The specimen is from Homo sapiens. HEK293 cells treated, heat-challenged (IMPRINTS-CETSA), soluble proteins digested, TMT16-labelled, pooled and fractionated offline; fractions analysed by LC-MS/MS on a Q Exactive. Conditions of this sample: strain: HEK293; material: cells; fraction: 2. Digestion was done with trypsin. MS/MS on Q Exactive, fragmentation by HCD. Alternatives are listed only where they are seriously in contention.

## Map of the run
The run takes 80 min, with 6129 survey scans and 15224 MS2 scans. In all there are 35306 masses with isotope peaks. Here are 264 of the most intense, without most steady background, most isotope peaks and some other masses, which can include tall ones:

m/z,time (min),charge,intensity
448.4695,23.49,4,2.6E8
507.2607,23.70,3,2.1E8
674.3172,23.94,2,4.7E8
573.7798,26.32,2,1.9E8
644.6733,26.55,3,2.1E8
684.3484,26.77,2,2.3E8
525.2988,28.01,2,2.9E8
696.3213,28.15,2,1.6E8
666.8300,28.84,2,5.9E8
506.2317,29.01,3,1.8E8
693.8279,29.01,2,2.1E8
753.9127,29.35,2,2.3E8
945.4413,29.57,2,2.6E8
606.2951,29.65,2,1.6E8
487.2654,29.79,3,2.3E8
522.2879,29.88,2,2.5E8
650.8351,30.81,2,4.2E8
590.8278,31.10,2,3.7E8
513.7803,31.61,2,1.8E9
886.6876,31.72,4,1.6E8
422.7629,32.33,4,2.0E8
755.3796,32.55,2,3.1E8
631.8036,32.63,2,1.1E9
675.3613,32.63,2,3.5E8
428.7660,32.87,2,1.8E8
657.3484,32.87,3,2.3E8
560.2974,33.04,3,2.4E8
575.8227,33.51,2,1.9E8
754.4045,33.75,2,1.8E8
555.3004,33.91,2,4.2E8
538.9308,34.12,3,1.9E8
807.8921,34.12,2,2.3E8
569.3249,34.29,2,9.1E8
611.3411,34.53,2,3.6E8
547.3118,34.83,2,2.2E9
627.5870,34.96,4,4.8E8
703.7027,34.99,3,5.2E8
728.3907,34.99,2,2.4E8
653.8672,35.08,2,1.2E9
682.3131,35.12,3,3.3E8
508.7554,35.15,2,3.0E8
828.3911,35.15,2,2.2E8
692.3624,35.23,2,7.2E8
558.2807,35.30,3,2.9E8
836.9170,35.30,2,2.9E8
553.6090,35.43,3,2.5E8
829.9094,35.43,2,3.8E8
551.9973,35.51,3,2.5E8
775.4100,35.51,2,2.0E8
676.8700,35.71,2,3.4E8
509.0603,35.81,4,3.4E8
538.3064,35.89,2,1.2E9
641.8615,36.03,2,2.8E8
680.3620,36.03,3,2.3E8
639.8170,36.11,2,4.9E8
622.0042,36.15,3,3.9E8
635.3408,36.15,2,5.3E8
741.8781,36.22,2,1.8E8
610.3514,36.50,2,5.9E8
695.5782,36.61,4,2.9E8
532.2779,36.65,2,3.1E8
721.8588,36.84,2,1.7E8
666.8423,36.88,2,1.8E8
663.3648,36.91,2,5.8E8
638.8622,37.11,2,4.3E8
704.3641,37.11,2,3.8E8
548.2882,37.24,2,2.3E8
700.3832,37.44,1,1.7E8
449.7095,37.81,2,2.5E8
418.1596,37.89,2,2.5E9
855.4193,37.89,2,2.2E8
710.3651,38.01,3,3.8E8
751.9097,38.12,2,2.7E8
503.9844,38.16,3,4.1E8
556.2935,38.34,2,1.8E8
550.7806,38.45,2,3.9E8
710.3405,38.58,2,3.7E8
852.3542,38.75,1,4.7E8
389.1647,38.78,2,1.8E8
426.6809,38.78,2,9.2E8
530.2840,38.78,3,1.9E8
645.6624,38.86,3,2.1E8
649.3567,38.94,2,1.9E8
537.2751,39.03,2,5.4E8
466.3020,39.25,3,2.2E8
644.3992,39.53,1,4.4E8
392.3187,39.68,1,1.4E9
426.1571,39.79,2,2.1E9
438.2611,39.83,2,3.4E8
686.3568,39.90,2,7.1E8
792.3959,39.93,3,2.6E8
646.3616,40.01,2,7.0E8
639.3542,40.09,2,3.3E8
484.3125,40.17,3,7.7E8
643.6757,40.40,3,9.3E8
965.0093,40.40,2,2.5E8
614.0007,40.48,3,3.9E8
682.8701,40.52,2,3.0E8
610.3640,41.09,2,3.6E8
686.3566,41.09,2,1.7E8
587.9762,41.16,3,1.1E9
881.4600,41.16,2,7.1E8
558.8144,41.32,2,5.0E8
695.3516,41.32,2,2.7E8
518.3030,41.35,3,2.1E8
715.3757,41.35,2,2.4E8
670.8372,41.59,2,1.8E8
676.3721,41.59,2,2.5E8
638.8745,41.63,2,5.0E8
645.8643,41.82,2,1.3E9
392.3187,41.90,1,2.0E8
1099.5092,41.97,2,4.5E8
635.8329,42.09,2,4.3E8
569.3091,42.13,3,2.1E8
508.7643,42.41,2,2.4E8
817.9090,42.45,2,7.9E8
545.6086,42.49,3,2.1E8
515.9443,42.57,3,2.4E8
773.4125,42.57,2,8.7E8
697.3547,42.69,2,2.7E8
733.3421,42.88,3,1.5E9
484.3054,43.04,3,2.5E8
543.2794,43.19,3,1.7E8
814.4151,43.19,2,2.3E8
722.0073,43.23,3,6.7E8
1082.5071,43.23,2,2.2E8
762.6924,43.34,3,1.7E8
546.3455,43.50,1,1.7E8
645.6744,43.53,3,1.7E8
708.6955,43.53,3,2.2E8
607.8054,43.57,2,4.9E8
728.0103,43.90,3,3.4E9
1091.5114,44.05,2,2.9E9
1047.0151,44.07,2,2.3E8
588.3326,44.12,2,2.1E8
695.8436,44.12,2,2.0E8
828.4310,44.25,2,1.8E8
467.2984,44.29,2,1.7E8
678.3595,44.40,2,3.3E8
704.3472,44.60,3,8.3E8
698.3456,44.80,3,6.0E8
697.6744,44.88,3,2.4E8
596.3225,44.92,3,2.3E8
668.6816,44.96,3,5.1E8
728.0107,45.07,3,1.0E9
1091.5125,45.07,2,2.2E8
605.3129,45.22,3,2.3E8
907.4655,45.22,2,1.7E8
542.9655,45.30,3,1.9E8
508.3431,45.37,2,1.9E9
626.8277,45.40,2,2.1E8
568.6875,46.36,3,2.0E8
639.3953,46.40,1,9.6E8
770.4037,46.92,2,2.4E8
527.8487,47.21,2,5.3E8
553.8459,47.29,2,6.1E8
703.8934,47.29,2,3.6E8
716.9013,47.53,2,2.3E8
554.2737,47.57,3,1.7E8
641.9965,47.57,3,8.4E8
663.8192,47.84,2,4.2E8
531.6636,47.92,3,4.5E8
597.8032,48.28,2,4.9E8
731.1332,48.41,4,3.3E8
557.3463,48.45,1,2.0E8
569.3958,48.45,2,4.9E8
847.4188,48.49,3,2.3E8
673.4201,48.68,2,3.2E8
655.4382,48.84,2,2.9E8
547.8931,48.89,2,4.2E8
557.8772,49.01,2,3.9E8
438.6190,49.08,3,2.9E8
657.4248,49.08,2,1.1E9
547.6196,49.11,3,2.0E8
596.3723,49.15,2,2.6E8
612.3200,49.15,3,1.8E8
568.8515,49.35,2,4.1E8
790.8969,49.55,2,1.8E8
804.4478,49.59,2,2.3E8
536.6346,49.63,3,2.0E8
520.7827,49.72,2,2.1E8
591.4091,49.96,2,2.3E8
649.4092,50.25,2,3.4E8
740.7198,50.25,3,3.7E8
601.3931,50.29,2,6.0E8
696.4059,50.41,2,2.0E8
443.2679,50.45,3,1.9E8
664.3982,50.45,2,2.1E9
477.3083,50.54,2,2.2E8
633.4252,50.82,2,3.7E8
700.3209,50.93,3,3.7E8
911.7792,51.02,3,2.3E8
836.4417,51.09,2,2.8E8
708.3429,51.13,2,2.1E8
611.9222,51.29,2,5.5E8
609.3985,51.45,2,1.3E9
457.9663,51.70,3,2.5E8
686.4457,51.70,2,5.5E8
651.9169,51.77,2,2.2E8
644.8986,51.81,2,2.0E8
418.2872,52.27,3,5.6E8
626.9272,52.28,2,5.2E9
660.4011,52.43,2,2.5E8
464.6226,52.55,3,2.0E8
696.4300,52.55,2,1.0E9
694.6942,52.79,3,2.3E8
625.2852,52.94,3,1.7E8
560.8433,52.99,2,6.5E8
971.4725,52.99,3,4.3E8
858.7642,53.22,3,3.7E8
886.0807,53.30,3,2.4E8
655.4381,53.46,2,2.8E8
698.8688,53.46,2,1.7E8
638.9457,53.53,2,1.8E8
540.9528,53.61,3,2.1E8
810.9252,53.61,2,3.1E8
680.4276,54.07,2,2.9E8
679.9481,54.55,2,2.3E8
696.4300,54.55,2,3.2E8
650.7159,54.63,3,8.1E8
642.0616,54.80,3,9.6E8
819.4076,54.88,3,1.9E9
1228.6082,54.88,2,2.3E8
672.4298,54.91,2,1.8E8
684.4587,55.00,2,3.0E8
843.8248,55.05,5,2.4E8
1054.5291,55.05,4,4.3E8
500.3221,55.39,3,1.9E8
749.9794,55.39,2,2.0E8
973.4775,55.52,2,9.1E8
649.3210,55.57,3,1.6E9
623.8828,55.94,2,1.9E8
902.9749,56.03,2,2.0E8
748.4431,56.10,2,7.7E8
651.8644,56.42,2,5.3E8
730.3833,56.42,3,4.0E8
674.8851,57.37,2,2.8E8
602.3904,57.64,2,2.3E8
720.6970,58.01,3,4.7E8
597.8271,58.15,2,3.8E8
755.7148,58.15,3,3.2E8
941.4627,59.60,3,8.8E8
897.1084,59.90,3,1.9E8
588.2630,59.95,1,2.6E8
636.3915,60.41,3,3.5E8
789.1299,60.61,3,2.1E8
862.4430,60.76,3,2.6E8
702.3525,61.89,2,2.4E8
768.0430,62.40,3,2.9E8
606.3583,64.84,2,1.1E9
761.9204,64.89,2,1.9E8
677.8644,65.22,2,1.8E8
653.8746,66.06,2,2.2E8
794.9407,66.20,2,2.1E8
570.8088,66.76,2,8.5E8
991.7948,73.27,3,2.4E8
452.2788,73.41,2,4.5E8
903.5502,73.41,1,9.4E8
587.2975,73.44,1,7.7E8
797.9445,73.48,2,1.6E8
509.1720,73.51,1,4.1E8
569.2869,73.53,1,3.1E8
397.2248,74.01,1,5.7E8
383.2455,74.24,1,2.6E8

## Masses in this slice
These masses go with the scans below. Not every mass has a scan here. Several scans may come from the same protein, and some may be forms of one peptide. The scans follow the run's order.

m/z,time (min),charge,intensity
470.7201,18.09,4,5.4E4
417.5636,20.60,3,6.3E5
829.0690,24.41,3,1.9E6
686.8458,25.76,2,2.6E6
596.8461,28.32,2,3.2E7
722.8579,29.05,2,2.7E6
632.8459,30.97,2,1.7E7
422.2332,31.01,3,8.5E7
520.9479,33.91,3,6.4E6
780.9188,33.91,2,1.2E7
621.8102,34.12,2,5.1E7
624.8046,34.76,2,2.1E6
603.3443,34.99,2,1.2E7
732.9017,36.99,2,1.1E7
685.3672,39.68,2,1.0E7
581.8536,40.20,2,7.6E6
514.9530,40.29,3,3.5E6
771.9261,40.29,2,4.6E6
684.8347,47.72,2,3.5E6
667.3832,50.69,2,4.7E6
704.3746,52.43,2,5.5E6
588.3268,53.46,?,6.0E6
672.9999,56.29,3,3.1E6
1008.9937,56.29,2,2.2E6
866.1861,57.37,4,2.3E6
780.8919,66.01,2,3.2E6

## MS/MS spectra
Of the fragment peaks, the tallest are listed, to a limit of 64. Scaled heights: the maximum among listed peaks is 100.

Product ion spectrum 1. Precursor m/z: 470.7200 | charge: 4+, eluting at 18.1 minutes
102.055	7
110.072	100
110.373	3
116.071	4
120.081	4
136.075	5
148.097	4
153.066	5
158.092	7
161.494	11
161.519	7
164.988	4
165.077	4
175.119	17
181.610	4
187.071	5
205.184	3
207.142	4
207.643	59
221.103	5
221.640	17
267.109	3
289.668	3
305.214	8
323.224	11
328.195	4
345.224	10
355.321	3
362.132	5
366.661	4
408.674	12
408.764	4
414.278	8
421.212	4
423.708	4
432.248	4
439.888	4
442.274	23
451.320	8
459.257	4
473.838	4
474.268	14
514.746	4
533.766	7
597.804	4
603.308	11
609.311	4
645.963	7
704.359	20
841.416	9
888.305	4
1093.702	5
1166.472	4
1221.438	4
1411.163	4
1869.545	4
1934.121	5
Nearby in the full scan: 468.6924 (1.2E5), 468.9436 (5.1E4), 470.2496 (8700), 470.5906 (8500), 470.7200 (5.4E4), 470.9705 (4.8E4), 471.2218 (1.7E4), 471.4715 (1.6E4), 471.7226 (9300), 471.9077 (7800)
Interpreted peaks: 102.06 = imm E | 110.07 = imm H | 158.09 = y1-NH3 | 175.12 = y1 | 187.07 = internal EG | 221.64 = b1²⁺ | 267.11 = internal EH | 305.21 = whole tag | 328.20 = y3-NH3 | 345.22 = y3 | 414.28 = a1 | 421.21 = y7²⁺ | 442.27 = b1 | 474.27 = y4 | 603.31 = y5 | 704.36 = y6 | 841.42 = y7
Assignment: [TMTpro]-HM[Oxidation]SSM[Oxidation]EHTEEGLR
ID confidence: confident, 99%
Competing matches: none

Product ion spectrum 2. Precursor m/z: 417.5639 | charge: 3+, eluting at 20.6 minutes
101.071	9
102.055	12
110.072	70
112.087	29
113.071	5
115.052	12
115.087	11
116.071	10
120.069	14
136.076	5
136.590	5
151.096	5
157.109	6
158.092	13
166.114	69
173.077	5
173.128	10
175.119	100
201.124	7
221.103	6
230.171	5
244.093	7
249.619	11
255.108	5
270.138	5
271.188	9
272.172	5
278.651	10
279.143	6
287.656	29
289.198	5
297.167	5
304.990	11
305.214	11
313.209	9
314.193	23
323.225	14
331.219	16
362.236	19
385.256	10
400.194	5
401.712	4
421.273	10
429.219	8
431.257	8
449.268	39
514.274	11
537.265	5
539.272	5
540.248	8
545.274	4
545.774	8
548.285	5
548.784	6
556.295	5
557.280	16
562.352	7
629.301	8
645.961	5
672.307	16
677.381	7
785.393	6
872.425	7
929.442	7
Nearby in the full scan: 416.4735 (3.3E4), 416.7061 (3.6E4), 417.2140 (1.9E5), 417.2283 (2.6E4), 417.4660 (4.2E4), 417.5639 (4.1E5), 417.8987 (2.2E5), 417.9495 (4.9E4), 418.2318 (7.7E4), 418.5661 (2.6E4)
Interpreted peaks: 101.07 = imm Q | 112.09 = imm R-NH3 | 157.11 = y1-H2O | 158.09 = y1-NH3 | 166.11 = y2²⁺ | 173.13 = internal SL-CO | 175.12 = y1 | 201.12 = internal SL | 244.09 = internal DQ | 278.65 = y4-H2O²⁺ | 279.14 = y4-NH3²⁺ | 287.66 = y4²⁺ | 305.21 = whole tag | 313.21 = y2-H2O | 314.19 = y2-NH3 | 331.22 = y2 | 362.24 = b1 | 400.19 = internal QDR | 401.71 = y6²⁺ | 421.27 = a2 | 429.22 = y3-NH3 | 431.26 = b2-H2O | 449.27 = b2 | 556.30 = y4-H2O | 557.28 = y4-NH3 | 562.35 = b3 | 672.31 = y5-NH3 | 677.38 = b4 | 785.39 = y6-NH3 | 872.43 = y7-NH3
Assignment: [TMTpro]-GSLDQDRR
ID confidence: confident, 99%
Competing matches: none

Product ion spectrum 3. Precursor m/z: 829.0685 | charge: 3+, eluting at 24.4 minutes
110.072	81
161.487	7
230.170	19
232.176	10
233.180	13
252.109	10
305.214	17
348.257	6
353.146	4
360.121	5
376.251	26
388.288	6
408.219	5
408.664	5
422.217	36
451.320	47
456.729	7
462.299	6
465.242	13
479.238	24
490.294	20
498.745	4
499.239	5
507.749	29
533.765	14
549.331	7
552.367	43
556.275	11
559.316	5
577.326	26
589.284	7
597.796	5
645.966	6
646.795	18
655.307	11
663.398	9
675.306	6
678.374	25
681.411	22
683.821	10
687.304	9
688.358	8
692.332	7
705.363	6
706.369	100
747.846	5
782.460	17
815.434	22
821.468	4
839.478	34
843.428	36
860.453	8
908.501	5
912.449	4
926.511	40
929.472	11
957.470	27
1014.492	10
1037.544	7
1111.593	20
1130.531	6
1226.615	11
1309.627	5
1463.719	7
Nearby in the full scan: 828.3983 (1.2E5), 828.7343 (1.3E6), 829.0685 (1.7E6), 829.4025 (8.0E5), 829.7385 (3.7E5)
Interpreted peaks: 110.07 = imm H | 252.11 = internal HN | 305.21 = whole tag | 348.26 = a1 | 360.12 = internal PM[Oxidation]D | 376.25 = b1 | 422.22 = b5²⁺ | 451.32 = y1 | 462.30 = a2 | 479.24 = b6²⁺ | 490.29 = b2 | 498.75 = b7-H2O²⁺ | 499.24 = b7-NH3²⁺ | 507.75 = b7²⁺ | 549.33 = a3 | 552.37 = y2 | 556.28 = b8²⁺ | 559.32 = b3-H2O | 577.33 = b3 | 663.40 = y3-H2O | 678.37 = a4 | 681.41 = y3 | 687.30 = b10²⁺ | 688.36 = b4-H2O | 706.37 = b4 | 782.46 = y4 | 815.43 = a5 | 821.47 = y5-H2O | 839.48 = y5 | 843.43 = b5 | 908.50 = y6-H2O | 926.51 = y6 | 929.47 = a6 | 957.47 = b6 | 1014.49 = b7 | 1037.54 = y7-NH3 | 1111.59 = y8 | 1226.62 = y9
Assignment: [TMTpro]-ANSEHNGPM[Oxidation]DGQSGTETK[TMTpro] with an M+1 precursor
ID confidence: confident, 99%
Competing matches: none

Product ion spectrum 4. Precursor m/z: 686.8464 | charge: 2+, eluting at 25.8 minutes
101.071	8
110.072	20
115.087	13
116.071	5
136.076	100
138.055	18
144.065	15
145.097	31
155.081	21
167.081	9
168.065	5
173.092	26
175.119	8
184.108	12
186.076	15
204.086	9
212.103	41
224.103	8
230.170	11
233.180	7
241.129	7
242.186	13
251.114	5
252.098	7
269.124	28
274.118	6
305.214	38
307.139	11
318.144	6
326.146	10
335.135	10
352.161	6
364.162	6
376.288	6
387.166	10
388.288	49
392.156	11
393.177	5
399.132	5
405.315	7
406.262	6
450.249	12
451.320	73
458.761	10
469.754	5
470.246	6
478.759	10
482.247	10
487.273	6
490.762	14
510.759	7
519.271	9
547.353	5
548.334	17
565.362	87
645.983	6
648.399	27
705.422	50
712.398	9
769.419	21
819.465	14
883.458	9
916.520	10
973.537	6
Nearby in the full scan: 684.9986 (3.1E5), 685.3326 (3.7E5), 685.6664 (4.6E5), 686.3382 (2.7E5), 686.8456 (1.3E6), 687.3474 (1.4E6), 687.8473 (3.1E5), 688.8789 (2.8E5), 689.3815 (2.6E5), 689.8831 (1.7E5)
Interpreted peaks: 136.08 = imm Y | 145.10 = a2 | 155.08 = b2-H2O | 173.09 = b2 | 184.11 = internal PN-CO | 212.10 = internal PN | 269.12 = internal GPN | 305.21 = whole tag | 318.14 = b3-H2O | 326.15 = internal GPNG | 393.18 = b4 | 451.32 = y1 | 458.76 = y6-CH4SO²⁺ | 482.25 = y6-NH3²⁺ | 487.27 = y7-CH4SO²⁺ | 490.76 = y6²⁺ | 510.76 = y7-NH3²⁺ | 519.27 = y7²⁺ | 547.35 = y2-H2O | 548.33 = y2-NH3 | 565.36 = y2 | 648.40 = y3-CH4SO | 705.42 = y4-CH4SO | 712.40 = y3 | 769.42 = y4 | 819.47 = y5-CH4SO | 883.46 = y5 | 916.52 = y6-CH4SO | 973.54 = y7-CH4SO
Assignment: TAYGPNGM[Oxidation]NK[TMTpro]
ID confidence: confident, 99%
Competing matches: none

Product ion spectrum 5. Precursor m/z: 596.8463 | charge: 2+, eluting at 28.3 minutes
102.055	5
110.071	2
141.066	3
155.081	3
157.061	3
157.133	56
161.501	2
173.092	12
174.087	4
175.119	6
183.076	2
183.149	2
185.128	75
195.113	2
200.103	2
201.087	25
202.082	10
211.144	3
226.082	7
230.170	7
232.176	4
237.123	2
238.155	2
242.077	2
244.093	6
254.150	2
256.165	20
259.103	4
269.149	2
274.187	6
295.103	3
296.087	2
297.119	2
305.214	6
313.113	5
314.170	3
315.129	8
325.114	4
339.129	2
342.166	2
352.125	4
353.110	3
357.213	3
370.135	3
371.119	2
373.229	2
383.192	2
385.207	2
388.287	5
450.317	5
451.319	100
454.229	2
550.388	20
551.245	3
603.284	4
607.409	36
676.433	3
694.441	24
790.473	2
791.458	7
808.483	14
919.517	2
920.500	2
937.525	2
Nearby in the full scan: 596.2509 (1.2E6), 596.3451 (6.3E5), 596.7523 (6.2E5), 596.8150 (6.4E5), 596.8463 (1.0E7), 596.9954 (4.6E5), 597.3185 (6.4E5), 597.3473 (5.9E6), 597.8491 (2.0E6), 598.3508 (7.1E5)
Interpreted peaks: 102.06 = imm E | 157.13 = a2 | 173.09 = internal AE-CO | 174.09 = internal NS-CO | 183.08 = internal AE-H2O | 185.13 = b2 | 201.09 = internal AE | 202.08 = internal NS | 226.08 = internal EN-H2O | 238.16 = b3-H2O | 244.09 = internal EN | 256.17 = b3 | 259.10 = internal NSG | 297.12 = internal AEN-H2O | 305.21 = whole tag | 314.17 = internal LAE | 315.13 = internal AEN | 357.21 = a4 | 385.21 = b4 | 451.32 = y1 | 550.39 = y2 | 607.41 = y3 | 676.43 = y4-H2O | 694.44 = y4 | 790.47 = y5-H2O | 791.46 = y5-NH3 | 808.48 = y5 | 919.52 = y6-H2O | 920.50 = y6-NH3 | 937.53 = y6
Assignment: ALAENSGVK[TMTpro]
ID confidence: confident, 99%
Competing matches: none

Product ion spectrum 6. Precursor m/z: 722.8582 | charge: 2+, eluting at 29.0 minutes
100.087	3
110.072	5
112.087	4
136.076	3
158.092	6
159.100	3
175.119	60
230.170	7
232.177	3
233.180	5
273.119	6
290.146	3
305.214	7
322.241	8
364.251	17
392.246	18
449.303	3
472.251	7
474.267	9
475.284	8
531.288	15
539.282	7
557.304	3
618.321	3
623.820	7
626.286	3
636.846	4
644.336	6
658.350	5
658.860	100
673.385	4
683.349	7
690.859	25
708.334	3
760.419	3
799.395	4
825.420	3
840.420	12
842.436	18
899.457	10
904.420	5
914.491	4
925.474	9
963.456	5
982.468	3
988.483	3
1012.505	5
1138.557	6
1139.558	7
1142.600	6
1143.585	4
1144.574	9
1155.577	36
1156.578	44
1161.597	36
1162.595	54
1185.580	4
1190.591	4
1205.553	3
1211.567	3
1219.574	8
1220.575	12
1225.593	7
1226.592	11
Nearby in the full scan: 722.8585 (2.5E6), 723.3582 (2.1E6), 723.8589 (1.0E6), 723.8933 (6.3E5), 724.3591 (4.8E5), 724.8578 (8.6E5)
Interpreted peaks: 112.09 = imm R-NH3 | 158.09 = y1-NH3 | 175.12 = y1 | 273.12 = y2-NH3 | 290.15 = y2 | 305.21 = whole tag | 364.25 = a1 | 392.25 = b1 | 474.27 = y4 | 475.28 = b2-CH4SO | 539.28 = b2 | 557.30 = y5-CH4SO | 618.32 = b3-H2O | 644.34 = y6-CH4SO | 673.39 = b4-CH4SO | 690.86 = precursor-CH4SO²⁺ | 708.33 = y6 | 760.42 = b5-CH4SO | 842.44 = y8-CH4SO | 1155.58 = b8 | 1156.58 = b8 M+1
Assignment: [TMTpro]-SM[Oxidation]PTSM[Oxidation]ALDR
ID confidence: confident, 99%
Competing matches: none

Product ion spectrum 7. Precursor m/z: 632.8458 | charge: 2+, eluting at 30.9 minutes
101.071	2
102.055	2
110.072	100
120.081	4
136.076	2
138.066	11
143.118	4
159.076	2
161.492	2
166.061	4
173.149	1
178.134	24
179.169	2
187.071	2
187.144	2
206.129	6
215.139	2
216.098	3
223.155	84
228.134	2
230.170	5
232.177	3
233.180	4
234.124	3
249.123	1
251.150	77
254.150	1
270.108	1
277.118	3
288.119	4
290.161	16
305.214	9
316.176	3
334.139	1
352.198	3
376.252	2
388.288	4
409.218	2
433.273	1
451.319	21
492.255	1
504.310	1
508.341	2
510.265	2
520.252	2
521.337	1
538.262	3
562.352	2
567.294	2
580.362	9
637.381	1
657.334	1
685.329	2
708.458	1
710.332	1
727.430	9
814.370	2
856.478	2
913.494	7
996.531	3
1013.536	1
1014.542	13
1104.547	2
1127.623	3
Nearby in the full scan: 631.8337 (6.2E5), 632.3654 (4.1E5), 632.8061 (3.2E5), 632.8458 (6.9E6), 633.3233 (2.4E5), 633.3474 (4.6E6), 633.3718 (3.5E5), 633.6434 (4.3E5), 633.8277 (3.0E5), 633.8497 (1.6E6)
Interpreted peaks: 102.06 = imm E | 110.07 = imm H | 120.08 = imm F | 159.08 = internal TG | 187.07 = internal GE | 187.14 = internal LT-CO | 215.14 = internal LT | 223.16 = a2 | 249.12 = internal EF-CO | 251.15 = b2 | 270.11 = internal TGE-H2O | 277.12 = internal EF | 288.12 = internal TGE | 305.21 = whole tag | 334.14 = internal GEF | 352.20 = b3 | 409.22 = b4 | 451.32 = y1 | 510.27 = a5 | 520.25 = b5-H2O | 538.26 = b5 | 562.35 = y2-H2O | 580.36 = y2 | 657.33 = a6 | 685.33 = b6 | 727.43 = y3 | 814.37 = b7 | 856.48 = y4 | 913.49 = y5 | 996.53 = y6-H2O | 1014.54 = y6 | 1127.62 = y7
Assignment: HLTGEFEK[TMTpro]
ID confidence: confident, 99%
Competing matches: none

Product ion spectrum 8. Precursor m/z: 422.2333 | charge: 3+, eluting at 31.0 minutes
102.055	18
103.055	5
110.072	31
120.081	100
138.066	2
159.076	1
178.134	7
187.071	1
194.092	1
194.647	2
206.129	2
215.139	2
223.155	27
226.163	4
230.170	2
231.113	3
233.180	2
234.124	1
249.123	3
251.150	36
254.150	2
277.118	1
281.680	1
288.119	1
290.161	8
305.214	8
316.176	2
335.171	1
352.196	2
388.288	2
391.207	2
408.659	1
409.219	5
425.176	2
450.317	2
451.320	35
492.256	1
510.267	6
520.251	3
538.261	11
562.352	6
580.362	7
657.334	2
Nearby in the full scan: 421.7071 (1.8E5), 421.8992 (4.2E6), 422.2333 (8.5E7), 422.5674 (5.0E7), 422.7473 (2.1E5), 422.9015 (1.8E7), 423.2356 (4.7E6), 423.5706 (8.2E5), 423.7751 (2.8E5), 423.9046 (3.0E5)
The same neutral mass as scan 7, at another charge and at about the same time. Shared peaks include that scan's b2, b3, b4, b5, y1 and y2.
Interpreted peaks: 102.06 = imm E | 110.07 = imm H | 120.08 = imm F | 159.08 = internal TG | 187.07 = internal GE | 215.14 = internal LT | 223.16 = a2 | 226.16 = y1²⁺ | 249.12 = internal EF-CO | 251.15 = b2 | 277.12 = internal EF | 281.68 = y2-H2O²⁺ | 288.12 = internal TGE | 305.21 = whole tag | 352.20 = b3 | 391.21 = b4-H2O | 409.22 = b4 | 451.32 = y1 | 510.27 = a5 | 520.25 = b5-H2O | 538.26 = b5 | 562.35 = y2-H2O | 580.36 = y2
Assignment: HLTGEFEK[TMTpro]
ID confidence: confident, 99%
Competing matches: none

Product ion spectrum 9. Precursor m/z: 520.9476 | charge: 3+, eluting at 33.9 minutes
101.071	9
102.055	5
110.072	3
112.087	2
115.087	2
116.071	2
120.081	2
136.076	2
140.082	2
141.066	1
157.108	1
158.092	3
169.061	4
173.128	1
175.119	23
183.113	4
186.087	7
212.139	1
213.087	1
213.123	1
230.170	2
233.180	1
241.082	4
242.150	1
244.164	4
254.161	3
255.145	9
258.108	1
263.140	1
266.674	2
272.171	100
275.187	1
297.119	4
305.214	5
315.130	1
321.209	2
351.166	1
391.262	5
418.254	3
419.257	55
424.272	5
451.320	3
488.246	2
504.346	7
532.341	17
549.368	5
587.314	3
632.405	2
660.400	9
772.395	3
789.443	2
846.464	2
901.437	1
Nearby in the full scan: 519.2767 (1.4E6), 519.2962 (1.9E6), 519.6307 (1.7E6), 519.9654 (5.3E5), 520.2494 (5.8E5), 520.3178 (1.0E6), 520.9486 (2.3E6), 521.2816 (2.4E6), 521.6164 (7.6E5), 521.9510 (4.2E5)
Interpreted peaks: 101.07 = imm Q | 102.06 = imm E | 112.09 = imm R-NH3 | 157.11 = y1-H2O | 158.09 = y1-NH3 | 175.12 = y1 | 186.09 = internal GQ | 213.09 = internal DP | 242.15 = internal LQ | 254.16 = y2-H2O | 255.15 = y2-NH3 | 258.11 = internal QE | 272.17 = y2 | 297.12 = internal QEG-H2O | 305.21 = whole tag | 315.13 = internal QEG | 391.26 = a1 | 419.26 = b1 | 488.25 = y4 | 504.35 = a2 | 532.34 = b2 | 587.31 = y5 | 632.41 = a3 | 660.40 = b3 | 772.40 = y7 | 789.44 = b4 | 846.46 = b5 | 901.44 = y8
Assignment: [TMTpro]-NLQEGQVTDPR
ID confidence: confident, 99%
Competing matches: none

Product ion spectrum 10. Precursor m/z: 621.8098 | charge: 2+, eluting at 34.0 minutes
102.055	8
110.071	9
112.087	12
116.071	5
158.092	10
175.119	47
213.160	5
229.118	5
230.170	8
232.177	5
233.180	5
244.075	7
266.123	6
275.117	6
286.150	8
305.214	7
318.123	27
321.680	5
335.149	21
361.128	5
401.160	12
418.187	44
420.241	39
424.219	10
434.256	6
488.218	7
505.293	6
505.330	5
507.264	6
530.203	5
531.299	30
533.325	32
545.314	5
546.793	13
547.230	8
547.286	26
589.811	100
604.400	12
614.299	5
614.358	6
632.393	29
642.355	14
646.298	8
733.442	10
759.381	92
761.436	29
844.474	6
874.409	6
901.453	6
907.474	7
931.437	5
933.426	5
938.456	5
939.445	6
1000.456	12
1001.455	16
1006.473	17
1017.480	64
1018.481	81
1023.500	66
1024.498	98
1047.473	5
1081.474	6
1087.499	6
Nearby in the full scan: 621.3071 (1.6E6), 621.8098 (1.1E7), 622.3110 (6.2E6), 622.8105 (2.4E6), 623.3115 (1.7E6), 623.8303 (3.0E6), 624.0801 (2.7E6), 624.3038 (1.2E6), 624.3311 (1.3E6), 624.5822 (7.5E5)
Interpreted peaks: 102.06 = imm E | 112.09 = imm R-NH3 | 158.09 = y1-NH3 | 175.12 = y1 | 305.21 = whole tag | 318.12 = y2-NH3 | 335.15 = y2 | 418.19 = y3-CH4SO | 420.24 = b1 | 505.33 = a2 | 533.33 = b2 | 547.23 = y4-CH4SO | 589.81 = precursor-CH4SO²⁺ | 604.40 = a3 | 632.39 = b3 | 646.30 = y5-CH4SO | 733.44 = a4 | 759.38 = y6-CH4SO | 761.44 = b4 | 844.47 = b5-CH4SO
Assignment: [TMTpro]-DLVEM[Oxidation]C[Carbamidomethyl]R
ID confidence: confident, 99%
Competing matches: none

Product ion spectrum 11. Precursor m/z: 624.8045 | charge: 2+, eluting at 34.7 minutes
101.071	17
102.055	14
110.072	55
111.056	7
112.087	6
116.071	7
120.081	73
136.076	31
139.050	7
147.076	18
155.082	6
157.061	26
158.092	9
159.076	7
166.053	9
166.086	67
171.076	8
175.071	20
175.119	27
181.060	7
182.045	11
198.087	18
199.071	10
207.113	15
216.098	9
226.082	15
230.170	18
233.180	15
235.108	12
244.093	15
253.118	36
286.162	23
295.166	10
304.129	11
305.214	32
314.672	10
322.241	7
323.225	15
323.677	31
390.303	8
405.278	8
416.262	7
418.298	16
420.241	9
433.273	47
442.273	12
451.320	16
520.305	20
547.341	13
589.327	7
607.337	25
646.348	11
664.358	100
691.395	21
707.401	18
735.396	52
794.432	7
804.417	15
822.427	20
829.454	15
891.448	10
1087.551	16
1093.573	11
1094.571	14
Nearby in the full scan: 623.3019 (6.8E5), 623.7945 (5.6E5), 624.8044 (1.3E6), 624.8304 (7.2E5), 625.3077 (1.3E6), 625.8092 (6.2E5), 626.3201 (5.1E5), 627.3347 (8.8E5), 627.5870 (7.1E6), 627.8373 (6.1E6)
Interpreted peaks: 101.07 = imm Q | 120.08 = imm F | 147.08 = internal SS-CO | 157.06 = internal SS-H2O | 159.08 = internal AS | 166.09 = y1 | 175.07 = internal SS | 198.09 = internal SGA-H2O | 216.10 = internal SGA | 235.11 = y2-H2O | 253.12 = y2 | 305.21 = whole tag | 405.28 = a1 | 433.27 = b1 | 520.31 = b2 | 589.33 = b3-H2O | 607.34 = b3 | 646.35 = b4-H2O | 664.36 = b4 | 707.40 = a5 | 735.40 = b5 | 794.43 = a6 | 804.42 = b6-H2O | 822.43 = b6 | 891.45 = b7-H2O
Assignment: [TMTpro]-QSSGASSSSF
ID confidence: confident, 99%
Competing matches: none

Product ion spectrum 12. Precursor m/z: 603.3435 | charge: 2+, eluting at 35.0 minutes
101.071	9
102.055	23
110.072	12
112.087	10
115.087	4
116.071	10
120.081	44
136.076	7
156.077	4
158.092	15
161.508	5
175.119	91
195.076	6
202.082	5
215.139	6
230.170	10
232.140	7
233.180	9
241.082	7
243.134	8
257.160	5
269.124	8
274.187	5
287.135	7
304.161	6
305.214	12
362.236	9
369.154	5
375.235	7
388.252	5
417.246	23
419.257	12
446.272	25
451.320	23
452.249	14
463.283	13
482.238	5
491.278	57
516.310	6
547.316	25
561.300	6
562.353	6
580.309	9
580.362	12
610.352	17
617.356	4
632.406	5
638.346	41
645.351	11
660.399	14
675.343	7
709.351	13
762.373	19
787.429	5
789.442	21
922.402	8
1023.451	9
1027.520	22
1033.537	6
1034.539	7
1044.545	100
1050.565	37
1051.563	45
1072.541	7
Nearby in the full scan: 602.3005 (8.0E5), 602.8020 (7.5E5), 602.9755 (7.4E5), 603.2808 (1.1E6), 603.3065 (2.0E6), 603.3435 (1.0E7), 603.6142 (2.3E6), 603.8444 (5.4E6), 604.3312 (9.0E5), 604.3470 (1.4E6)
Interpreted peaks: 101.07 = imm Q | 102.06 = imm E | 112.09 = imm R-NH3 | 158.09 = y1-NH3 | 175.12 = y1 | 287.14 = y2-NH3 | 304.16 = y2 | 305.21 = whole tag | 417.25 = y3 | 419.26 = b1 | 547.32 = b2 | 632.41 = a3 | 660.40 = b3 | 787.43 = y6 | 789.44 = b4
Assignment: [TMTpro]-NQLEIER
ID confidence: confident, 99%
Competing matches: none

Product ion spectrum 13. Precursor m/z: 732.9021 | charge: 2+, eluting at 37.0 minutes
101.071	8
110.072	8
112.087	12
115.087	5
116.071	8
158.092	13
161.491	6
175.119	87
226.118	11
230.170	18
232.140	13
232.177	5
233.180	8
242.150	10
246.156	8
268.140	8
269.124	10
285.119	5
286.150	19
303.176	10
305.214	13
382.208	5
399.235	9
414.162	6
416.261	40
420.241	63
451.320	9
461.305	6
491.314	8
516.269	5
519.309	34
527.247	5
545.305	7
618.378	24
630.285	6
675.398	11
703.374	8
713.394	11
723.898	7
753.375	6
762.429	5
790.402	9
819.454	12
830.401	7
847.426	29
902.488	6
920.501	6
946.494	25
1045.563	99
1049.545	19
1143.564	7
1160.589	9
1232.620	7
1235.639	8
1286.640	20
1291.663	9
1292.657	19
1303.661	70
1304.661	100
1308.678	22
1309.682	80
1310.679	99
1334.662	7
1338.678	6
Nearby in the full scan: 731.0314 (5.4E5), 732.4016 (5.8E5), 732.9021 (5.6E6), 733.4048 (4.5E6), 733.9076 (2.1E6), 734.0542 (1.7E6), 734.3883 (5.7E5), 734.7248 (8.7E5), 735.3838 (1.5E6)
Interpreted peaks: 101.07 = imm Q | 112.09 = imm R-NH3 | 158.09 = y1-NH3 | 175.12 = y1 | 242.15 = internal LQ | 286.15 = y2-NH3 | 303.18 = y2 | 305.21 = whole tag | 399.24 = y3-NH3 | 416.26 = y3 | 420.24 = b1 | 491.31 = a2 | 519.31 = b2 | 545.31 = y4 | 618.38 = b3 | 675.40 = b4 | 703.37 = y6 | 723.90 = precursor-H2O²⁺ | 762.43 = b5 | 790.40 = y7 | 819.45 = b6 | 830.40 = y8-NH3 | 847.43 = y8 | 902.49 = b7-H2O | 920.50 = b7 | 946.49 = y9 | 1045.56 = y10 | 1049.55 = b8
Assignment: [TMTpro]-DVVGSGTELQR
ID confidence: confident, 99%
Competing matches: none

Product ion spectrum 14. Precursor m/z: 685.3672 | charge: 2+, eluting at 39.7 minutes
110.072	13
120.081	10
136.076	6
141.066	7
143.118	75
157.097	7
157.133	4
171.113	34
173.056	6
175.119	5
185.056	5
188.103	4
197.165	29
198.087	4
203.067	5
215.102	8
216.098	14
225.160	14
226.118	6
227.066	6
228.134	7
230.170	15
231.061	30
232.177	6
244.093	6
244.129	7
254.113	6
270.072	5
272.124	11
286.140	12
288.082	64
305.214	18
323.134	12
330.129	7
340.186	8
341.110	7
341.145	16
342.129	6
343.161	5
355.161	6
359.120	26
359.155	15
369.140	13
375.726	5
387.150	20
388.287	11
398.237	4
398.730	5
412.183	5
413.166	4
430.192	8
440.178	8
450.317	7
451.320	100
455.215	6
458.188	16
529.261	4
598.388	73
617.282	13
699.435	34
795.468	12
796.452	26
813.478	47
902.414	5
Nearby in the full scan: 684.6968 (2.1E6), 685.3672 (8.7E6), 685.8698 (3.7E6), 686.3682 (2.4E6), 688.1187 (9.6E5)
Interpreted peaks: 120.08 = imm F | 143.12 = a2 | 157.10 = internal GV | 171.11 = b2 | 173.06 = internal DG | 188.10 = internal NT-CO | 198.09 = internal NT-H2O | 203.07 = internal DD-CO | 215.10 = internal VD | 216.10 = internal NT | 231.06 = internal DD | 272.12 = internal DGV | 286.14 = b3 | 288.08 = internal DDG | 305.21 = whole tag | 330.13 = internal VDD | 387.15 = internal VDDG | 430.19 = a5 | 440.18 = b5-H2O | 451.32 = y1 | 458.19 = b5 | 598.39 = y2 | 699.44 = y3 | 795.47 = y4-H2O | 796.45 = y4-NH3 | 813.48 = y4
Assignment: AVDDGVNTFK[TMTpro]
ID confidence: confident, 99%
Competing matches: none

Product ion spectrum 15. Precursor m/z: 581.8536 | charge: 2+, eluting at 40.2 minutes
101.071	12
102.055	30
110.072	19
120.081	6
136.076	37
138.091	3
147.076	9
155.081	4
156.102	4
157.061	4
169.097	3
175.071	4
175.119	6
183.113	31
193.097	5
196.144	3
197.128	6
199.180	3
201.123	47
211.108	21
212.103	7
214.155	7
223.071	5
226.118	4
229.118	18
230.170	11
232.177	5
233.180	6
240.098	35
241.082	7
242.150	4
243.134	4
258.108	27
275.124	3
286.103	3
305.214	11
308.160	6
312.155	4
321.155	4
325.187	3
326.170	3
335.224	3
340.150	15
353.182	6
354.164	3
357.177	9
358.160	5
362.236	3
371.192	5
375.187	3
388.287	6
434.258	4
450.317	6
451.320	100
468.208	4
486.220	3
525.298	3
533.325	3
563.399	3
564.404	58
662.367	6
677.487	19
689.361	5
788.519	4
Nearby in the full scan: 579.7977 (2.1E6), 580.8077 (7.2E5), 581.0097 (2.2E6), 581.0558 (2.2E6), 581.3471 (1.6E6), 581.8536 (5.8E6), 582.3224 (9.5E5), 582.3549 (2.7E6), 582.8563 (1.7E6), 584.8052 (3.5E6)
Interpreted peaks: 101.07 = imm Q | 102.06 = a1 | 201.12 = a2 | 211.11 = b2-H2O | 214.16 = internal QL-CO | 229.12 = b2 | 240.10 = internal EQ-H2O | 242.15 = internal QL | 258.11 = internal EQ | 305.21 = whole tag | 340.15 = b3-H2O | 353.18 = internal EQL-H2O | 357.18 = internal VEQ | 358.16 = b3 | 371.19 = internal EQL | 451.32 = y1 | 468.21 = b4-H2O | 486.22 = b4 | 564.40 = y2 | 677.49 = y3 | 788.52 = y4-NH3
Assignment: EVEQLIK[TMTpro]
ID confidence: fairly confident, 95%
Competing matches: none

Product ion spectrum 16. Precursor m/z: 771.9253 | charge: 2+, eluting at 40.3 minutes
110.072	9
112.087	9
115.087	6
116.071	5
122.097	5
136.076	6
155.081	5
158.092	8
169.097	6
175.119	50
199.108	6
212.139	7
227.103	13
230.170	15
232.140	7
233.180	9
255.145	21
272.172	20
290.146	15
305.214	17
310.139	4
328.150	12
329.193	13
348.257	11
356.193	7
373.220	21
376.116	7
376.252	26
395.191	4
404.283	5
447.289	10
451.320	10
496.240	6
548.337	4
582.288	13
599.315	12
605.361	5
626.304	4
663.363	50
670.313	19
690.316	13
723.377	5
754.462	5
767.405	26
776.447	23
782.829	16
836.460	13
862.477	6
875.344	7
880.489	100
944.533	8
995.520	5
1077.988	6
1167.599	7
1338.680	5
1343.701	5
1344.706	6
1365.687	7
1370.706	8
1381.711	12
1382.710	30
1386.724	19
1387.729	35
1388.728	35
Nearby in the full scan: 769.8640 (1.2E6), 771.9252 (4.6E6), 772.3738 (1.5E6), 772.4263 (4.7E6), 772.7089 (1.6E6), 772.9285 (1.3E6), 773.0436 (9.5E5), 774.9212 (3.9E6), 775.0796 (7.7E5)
Interpreted peaks: 112.09 = imm R-NH3 | 158.09 = y1-NH3 | 169.10 = internal PA | 175.12 = y1 | 199.11 = internal TP | 227.10 = internal PE | 255.15 = y2-NH3 | 272.17 = y2 | 305.21 = whole tag | 310.14 = internal PET-H2O | 328.15 = internal PET | 348.26 = a1 | 356.19 = y3-NH3 | 373.22 = y3 | 376.25 = b1 | 395.19 = internal PAPE | 447.29 = b2 | 496.24 = internal PAPET | 548.34 = b3 | 582.29 = y5-NH3 | 599.32 = y5 | 663.36 = b4 | 767.41 = y7 | 776.45 = b5 | 862.48 = y8-H2O | 880.49 = y8 | 944.53 = b7 | 995.52 = y9 | 1167.60 = y11
Assignment: [TMTpro]-AATDLPAPETPR
ID confidence: confident, 99%
Competing matches: none

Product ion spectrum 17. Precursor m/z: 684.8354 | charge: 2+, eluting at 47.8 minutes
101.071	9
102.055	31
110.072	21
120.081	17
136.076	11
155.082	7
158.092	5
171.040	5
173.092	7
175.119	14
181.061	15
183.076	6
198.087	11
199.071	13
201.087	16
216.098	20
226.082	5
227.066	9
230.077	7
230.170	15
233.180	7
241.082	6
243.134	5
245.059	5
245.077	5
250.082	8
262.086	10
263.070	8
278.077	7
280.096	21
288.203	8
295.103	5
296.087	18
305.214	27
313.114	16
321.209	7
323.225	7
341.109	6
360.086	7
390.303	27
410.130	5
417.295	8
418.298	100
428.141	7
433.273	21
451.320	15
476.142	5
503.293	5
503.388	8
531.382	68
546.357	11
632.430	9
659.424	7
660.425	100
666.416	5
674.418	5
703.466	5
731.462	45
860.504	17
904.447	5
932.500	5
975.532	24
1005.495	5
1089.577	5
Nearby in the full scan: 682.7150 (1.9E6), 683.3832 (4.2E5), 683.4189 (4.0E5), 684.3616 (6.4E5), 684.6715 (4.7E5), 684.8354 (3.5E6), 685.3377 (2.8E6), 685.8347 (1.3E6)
Interpreted peaks: 102.06 = imm E | 173.09 = internal EA-CO | 183.08 = internal EA-H2O | 201.09 = internal EA | 216.10 = y2-CH4SO | 227.07 = internal ED-H2O | 230.08 = internal DN | 243.13 = internal IE | 245.08 = internal ED | 262.09 = y2-H2O | 263.07 = y2-NH3 | 280.10 = y2 | 305.21 = whole tag | 390.30 = a1 | 418.30 = b1 | 503.39 = a2 | 531.38 = b2 | 632.43 = a3 | 660.43 = b3 | 703.47 = a4 | 731.46 = b4 | 860.50 = b5 | 975.53 = b6 | 1089.58 = b7
Assignment: [TMTpro]-LIEAEDNM[Oxidation]N
ID confidence: confident, 99%
Competing matches: none

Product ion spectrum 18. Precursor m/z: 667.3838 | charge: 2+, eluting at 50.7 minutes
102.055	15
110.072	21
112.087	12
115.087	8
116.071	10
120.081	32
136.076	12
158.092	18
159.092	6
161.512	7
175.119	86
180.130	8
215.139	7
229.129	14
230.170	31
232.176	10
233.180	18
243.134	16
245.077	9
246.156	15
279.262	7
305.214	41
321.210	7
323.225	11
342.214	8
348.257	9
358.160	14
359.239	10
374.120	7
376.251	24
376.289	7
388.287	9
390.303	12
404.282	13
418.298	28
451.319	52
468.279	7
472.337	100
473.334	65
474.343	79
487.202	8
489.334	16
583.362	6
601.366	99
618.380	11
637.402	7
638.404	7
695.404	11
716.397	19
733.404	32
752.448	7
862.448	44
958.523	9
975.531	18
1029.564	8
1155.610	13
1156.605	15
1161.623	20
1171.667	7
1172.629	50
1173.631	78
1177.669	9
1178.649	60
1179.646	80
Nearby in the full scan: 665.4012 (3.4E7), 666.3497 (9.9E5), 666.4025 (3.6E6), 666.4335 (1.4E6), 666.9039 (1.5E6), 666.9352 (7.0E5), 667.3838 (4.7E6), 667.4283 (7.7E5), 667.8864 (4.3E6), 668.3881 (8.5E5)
Interpreted peaks: 102.06 = imm E | 112.09 = imm R-NH3 | 158.09 = y1-NH3 | 175.12 = y1 | 229.13 = y2-NH3 | 246.16 = y2 | 305.21 = whole tag | 342.21 = y3-NH3 | 348.26 = a1 | 358.16 = internal IEN[Deamidated] | 359.24 = y3 | 374.12 = internal EN[Deamidated]E | 376.25 = b1 | 487.20 = internal IEN[Deamidated]E | 489.33 = b2 | 601.37 = y5 | 618.38 = b3 | 716.40 = y6 | 733.40 = b4 | 862.45 = b5 | 958.52 = y8 | 975.53 = b6
Assignment: [TMTpro]-AIEN[Deamidated]ELLAR
ID confidence: confident, 99%
Competing matches: none

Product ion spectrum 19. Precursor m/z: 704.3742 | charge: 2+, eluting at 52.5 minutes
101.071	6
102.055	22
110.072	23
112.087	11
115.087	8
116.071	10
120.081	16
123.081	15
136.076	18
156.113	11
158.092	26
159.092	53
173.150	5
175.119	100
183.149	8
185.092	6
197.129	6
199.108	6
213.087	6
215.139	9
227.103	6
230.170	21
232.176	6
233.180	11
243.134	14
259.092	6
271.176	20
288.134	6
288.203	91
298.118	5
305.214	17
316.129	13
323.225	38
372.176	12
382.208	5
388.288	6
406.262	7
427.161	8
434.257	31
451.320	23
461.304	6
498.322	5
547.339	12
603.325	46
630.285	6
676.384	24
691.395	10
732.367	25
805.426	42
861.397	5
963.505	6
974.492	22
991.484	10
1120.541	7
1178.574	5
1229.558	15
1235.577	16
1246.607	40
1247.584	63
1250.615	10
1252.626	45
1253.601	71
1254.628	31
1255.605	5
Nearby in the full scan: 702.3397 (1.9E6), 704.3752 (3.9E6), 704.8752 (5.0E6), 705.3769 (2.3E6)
Interpreted peaks: 102.06 = imm E | 112.09 = imm R-NH3 | 158.09 = y1-NH3 | 159.09 = imm W | 175.12 = y1 | 215.14 = internal LE-CO | 243.13 = internal LE | 259.09 = internal EE | 271.18 = y2-NH3 | 288.13 = internal EW-CO | 288.20 = y2 | 298.12 = internal EW-H2O | 305.21 = whole tag | 316.13 = internal EW | 372.18 = internal LEE | 406.26 = a1 | 434.26 = b1 | 547.34 = b2 | 603.33 = y4 | 676.38 = b3 | 732.37 = y5 | 805.43 = b4 | 974.49 = y7 | 1120.54 = b6
Assignment: [TMTpro]-ELEEWELR
ID confidence: confident, 99%
Competing matches: none

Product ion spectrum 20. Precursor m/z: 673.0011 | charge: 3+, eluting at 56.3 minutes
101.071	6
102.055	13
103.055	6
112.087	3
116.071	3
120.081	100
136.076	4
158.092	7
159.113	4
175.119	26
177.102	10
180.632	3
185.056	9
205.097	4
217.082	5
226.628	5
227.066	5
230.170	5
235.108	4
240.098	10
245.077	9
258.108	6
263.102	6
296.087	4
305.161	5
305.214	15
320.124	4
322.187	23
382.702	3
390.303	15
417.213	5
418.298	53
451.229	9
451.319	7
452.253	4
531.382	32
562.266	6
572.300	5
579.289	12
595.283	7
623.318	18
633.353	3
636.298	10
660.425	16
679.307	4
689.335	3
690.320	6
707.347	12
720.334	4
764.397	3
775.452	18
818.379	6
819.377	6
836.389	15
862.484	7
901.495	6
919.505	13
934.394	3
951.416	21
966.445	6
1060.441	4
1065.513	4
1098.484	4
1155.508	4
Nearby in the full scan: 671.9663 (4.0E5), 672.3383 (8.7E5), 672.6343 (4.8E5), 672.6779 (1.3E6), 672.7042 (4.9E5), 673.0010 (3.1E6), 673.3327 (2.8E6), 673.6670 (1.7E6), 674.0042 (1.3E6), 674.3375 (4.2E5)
Interpreted peaks: 101.07 = imm Q | 102.06 = imm E | 112.09 = imm R-NH3 | 120.08 = imm F | 158.09 = y1-NH3 | 175.12 = y1 | 177.10 = internal GF-CO | 205.10 = internal GF | 217.08 = internal ED-CO | 227.07 = internal ED-H2O | 235.11 = internal FD-CO | 240.10 = internal EQ-H2O | 245.08 = internal ED | 258.11 = internal EQ | 263.10 = internal FD | 305.16 = y2-NH3 | 305.21 = whole tag | 320.12 = internal GFD | 322.19 = y2 | 390.30 = a1 | 418.30 = b1 | 451.23 = y3 | 531.38 = b2 | 562.27 = y4-NH3 | 579.29 = y4 | 660.43 = b3 | 689.34 = y5-H2O | 690.32 = y5-NH3 | 707.35 = y5 | 775.45 = b4 | 818.38 = y6-H2O | 819.38 = y6-H2O M+1 | 836.39 = y6 | 862.48 = b5 | 901.50 = b6-H2O | 919.51 = b6 | 934.39 = y7-NH3 | 951.42 = y7 | 1098.48 = y8 | 1155.51 = y9
Assignment: [TMTpro]-ILEDSGFDEQQEFR
ID confidence: confident, 99%
Competing matches: none

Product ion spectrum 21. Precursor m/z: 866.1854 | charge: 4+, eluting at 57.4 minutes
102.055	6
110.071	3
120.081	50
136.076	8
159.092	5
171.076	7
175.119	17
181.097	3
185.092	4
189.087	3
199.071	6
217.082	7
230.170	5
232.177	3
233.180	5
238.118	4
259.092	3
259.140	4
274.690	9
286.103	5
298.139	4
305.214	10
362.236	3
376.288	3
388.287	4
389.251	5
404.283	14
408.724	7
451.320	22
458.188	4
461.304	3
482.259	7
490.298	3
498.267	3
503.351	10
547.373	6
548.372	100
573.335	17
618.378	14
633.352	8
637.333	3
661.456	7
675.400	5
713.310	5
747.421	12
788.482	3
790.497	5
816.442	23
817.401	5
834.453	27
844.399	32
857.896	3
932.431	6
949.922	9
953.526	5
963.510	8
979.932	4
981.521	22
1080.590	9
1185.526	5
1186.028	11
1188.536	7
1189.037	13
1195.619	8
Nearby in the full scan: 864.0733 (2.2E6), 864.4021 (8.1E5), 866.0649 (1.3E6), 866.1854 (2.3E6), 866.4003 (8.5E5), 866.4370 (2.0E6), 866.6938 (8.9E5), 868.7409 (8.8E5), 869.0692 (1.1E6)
Interpreted peaks: 102.06 = imm E | 120.08 = imm F | 171.08 = internal TS-H2O | 185.09 = internal SP | 189.09 = internal TS | 199.07 = internal ES-H2O | 217.08 = internal ES | 259.09 = internal EE | 274.69 = y2²⁺ | 305.21 = whole tag | 376.29 = a1 | 404.28 = b1 | 451.32 = y1 | 458.19 = internal PSSAD | 503.35 = b2 | 548.37 = y2 | 618.38 = b3 | 661.46 = y3 | 747.42 = b4 | 790.50 = y4 | 816.44 = b5-H2O | 834.45 = b5 | 953.53 = a6 | 963.51 = b6-H2O | 981.52 = b6 | 1080.59 = b7 | 1195.62 = b8
Assignment: [TMTpro]-VVDESFVDTSPTGPSSADATTSSEELPK[TMTpro]
ID confidence: fairly confident, 90%
Competing matches: none

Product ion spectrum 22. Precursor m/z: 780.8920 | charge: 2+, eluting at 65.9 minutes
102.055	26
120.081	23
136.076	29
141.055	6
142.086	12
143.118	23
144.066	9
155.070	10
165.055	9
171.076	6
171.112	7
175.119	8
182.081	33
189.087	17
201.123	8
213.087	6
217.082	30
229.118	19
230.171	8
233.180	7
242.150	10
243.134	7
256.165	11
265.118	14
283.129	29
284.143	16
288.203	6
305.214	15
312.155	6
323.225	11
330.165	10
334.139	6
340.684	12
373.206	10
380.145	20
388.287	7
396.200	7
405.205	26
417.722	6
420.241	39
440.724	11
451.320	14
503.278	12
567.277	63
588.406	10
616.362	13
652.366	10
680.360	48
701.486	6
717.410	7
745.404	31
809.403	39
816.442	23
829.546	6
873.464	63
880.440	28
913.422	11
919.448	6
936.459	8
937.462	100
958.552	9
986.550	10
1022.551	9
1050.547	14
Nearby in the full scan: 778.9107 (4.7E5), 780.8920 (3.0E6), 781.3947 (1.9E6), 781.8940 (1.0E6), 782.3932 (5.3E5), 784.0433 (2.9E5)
Interpreted peaks: 102.06 = imm E | 136.08 = imm Y | 143.12 = internal GI-CO | 171.11 = internal GI | 182.08 = y1 | 189.09 = internal DT-CO | 201.12 = internal LD-CO | 217.08 = internal DT | 229.12 = internal LD | 242.15 = internal AGI | 243.13 = internal LE | 265.12 = y2-H2O | 283.13 = y2 | 305.21 = whole tag | 312.16 = internal LDT-H2O | 330.17 = internal LDT | 380.15 = y3-H2O | 420.24 = b1 | 503.28 = b2-CH4SO | 567.28 = b2 | 616.36 = b3-CH4SO | 652.37 = a3 | 680.36 = b3 | 745.40 = b4-CH4SO | 809.40 = b4 | 816.44 = b5-CH4SO | 873.46 = b6-CH4SO | 880.44 = b5 | 919.45 = b6-H2O | 937.46 = b6 | 986.55 = b7-CH4SO | 1022.55 = a7 | 1050.55 = b7
Assignment: [TMTpro]-DM[Oxidation]LEAGILDTY
ID confidence: confident, 99%
Competing matches: none

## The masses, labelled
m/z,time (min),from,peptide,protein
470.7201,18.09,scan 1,[TMTpro]-HM[Oxidation]SSM[Oxidation]EHTEEGLR,BCAS3
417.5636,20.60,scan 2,[TMTpro]-GSLDQDRR,GSS
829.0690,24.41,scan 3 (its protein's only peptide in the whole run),[TMTpro]-ANSEHNGPM[Oxidation]DGQSGTETK[TMTpro] with an M+1 precursor,HSPA4L (rests on one peptide)
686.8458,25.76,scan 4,TAYGPNGM[Oxidation]NK[TMTpro],CCT8
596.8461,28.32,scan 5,ALAENSGVK[TMTpro],CCT8
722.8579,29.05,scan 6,[TMTpro]-SM[Oxidation]PTSM[Oxidation]ALDR,PGM5
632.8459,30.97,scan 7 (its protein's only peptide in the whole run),HLTGEFEK[TMTpro],RAN (rests on one peptide)
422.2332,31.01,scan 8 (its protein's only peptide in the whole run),HLTGEFEK[TMTpro],RAN (rests on one peptide)
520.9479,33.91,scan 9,[TMTpro]-NLQEGQVTDPR,CNOT9
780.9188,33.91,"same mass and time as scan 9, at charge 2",[TMTpro]-NLQEGQVTDPR,CNOT9
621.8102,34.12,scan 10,[TMTpro]-DLVEM[Oxidation]C[Carbamidomethyl]R,VPS35
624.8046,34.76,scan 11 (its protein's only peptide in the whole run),[TMTpro]-QSSGASSSSF,DDX3X (rests on one peptide)
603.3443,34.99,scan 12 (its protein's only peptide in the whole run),[TMTpro]-NQLEIER,SART3 (rests on one peptide)
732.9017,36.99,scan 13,[TMTpro]-DVVGSGTELQR,BCAS3
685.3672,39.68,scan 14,AVDDGVNTFK[TMTpro],CCT8
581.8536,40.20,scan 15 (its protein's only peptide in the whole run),EVEQLIK[TMTpro],PSMA4 (rests on one peptide)
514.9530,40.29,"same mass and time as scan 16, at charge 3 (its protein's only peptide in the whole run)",[TMTpro]-AATDLPAPETPR,SCARF2 (rests on one peptide)
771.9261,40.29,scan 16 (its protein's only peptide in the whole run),[TMTpro]-AATDLPAPETPR,SCARF2 (rests on one peptide)
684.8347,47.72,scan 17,[TMTpro]-LIEAEDNM[Oxidation]N,SNRPD3
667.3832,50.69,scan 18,[TMTpro]-AIEN[Deamidated]ELLAR,GSS
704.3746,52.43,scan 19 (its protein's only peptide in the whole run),[TMTpro]-ELEEWELR,ANKRD13A (rests on one peptide)
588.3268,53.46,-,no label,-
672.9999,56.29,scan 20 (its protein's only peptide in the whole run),[TMTpro]-ILEDSGFDEQQEFR,TBC1D4 (rests on one peptide)
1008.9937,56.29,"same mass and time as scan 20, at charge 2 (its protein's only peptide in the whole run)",[TMTpro]-ILEDSGFDEQQEFR,TBC1D4 (rests on one peptide)
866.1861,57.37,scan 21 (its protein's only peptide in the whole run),[TMTpro]-VVDESFVDTSPTGPSSADATTSSEELPK[TMTpro],POLR3H (rests on one peptide)
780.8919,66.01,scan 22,[TMTpro]-DM[Oxidation]LEAGILDTY,CCT8

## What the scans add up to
- Scans 1 and 13: 2 peptides of BCAS3 microtubule associated cell migration factor (BCAS3, Q9H6U6). These scans cover residues 847-859 and 873-883 of its 928 residues.
- Scans 2 and 18: 2 peptides of Glutathione synthetase (GSS, P48637). These scans cover residues 222-230 and 246-253 of its 474 residues.
- Scans 4, 5, 14 and 22: 4 peptides of T-complex protein 1 subunit theta (CCT8, P50990). These scans cover residues 45-54, 391-400, 451-459 and 491-501 of its 548 residues.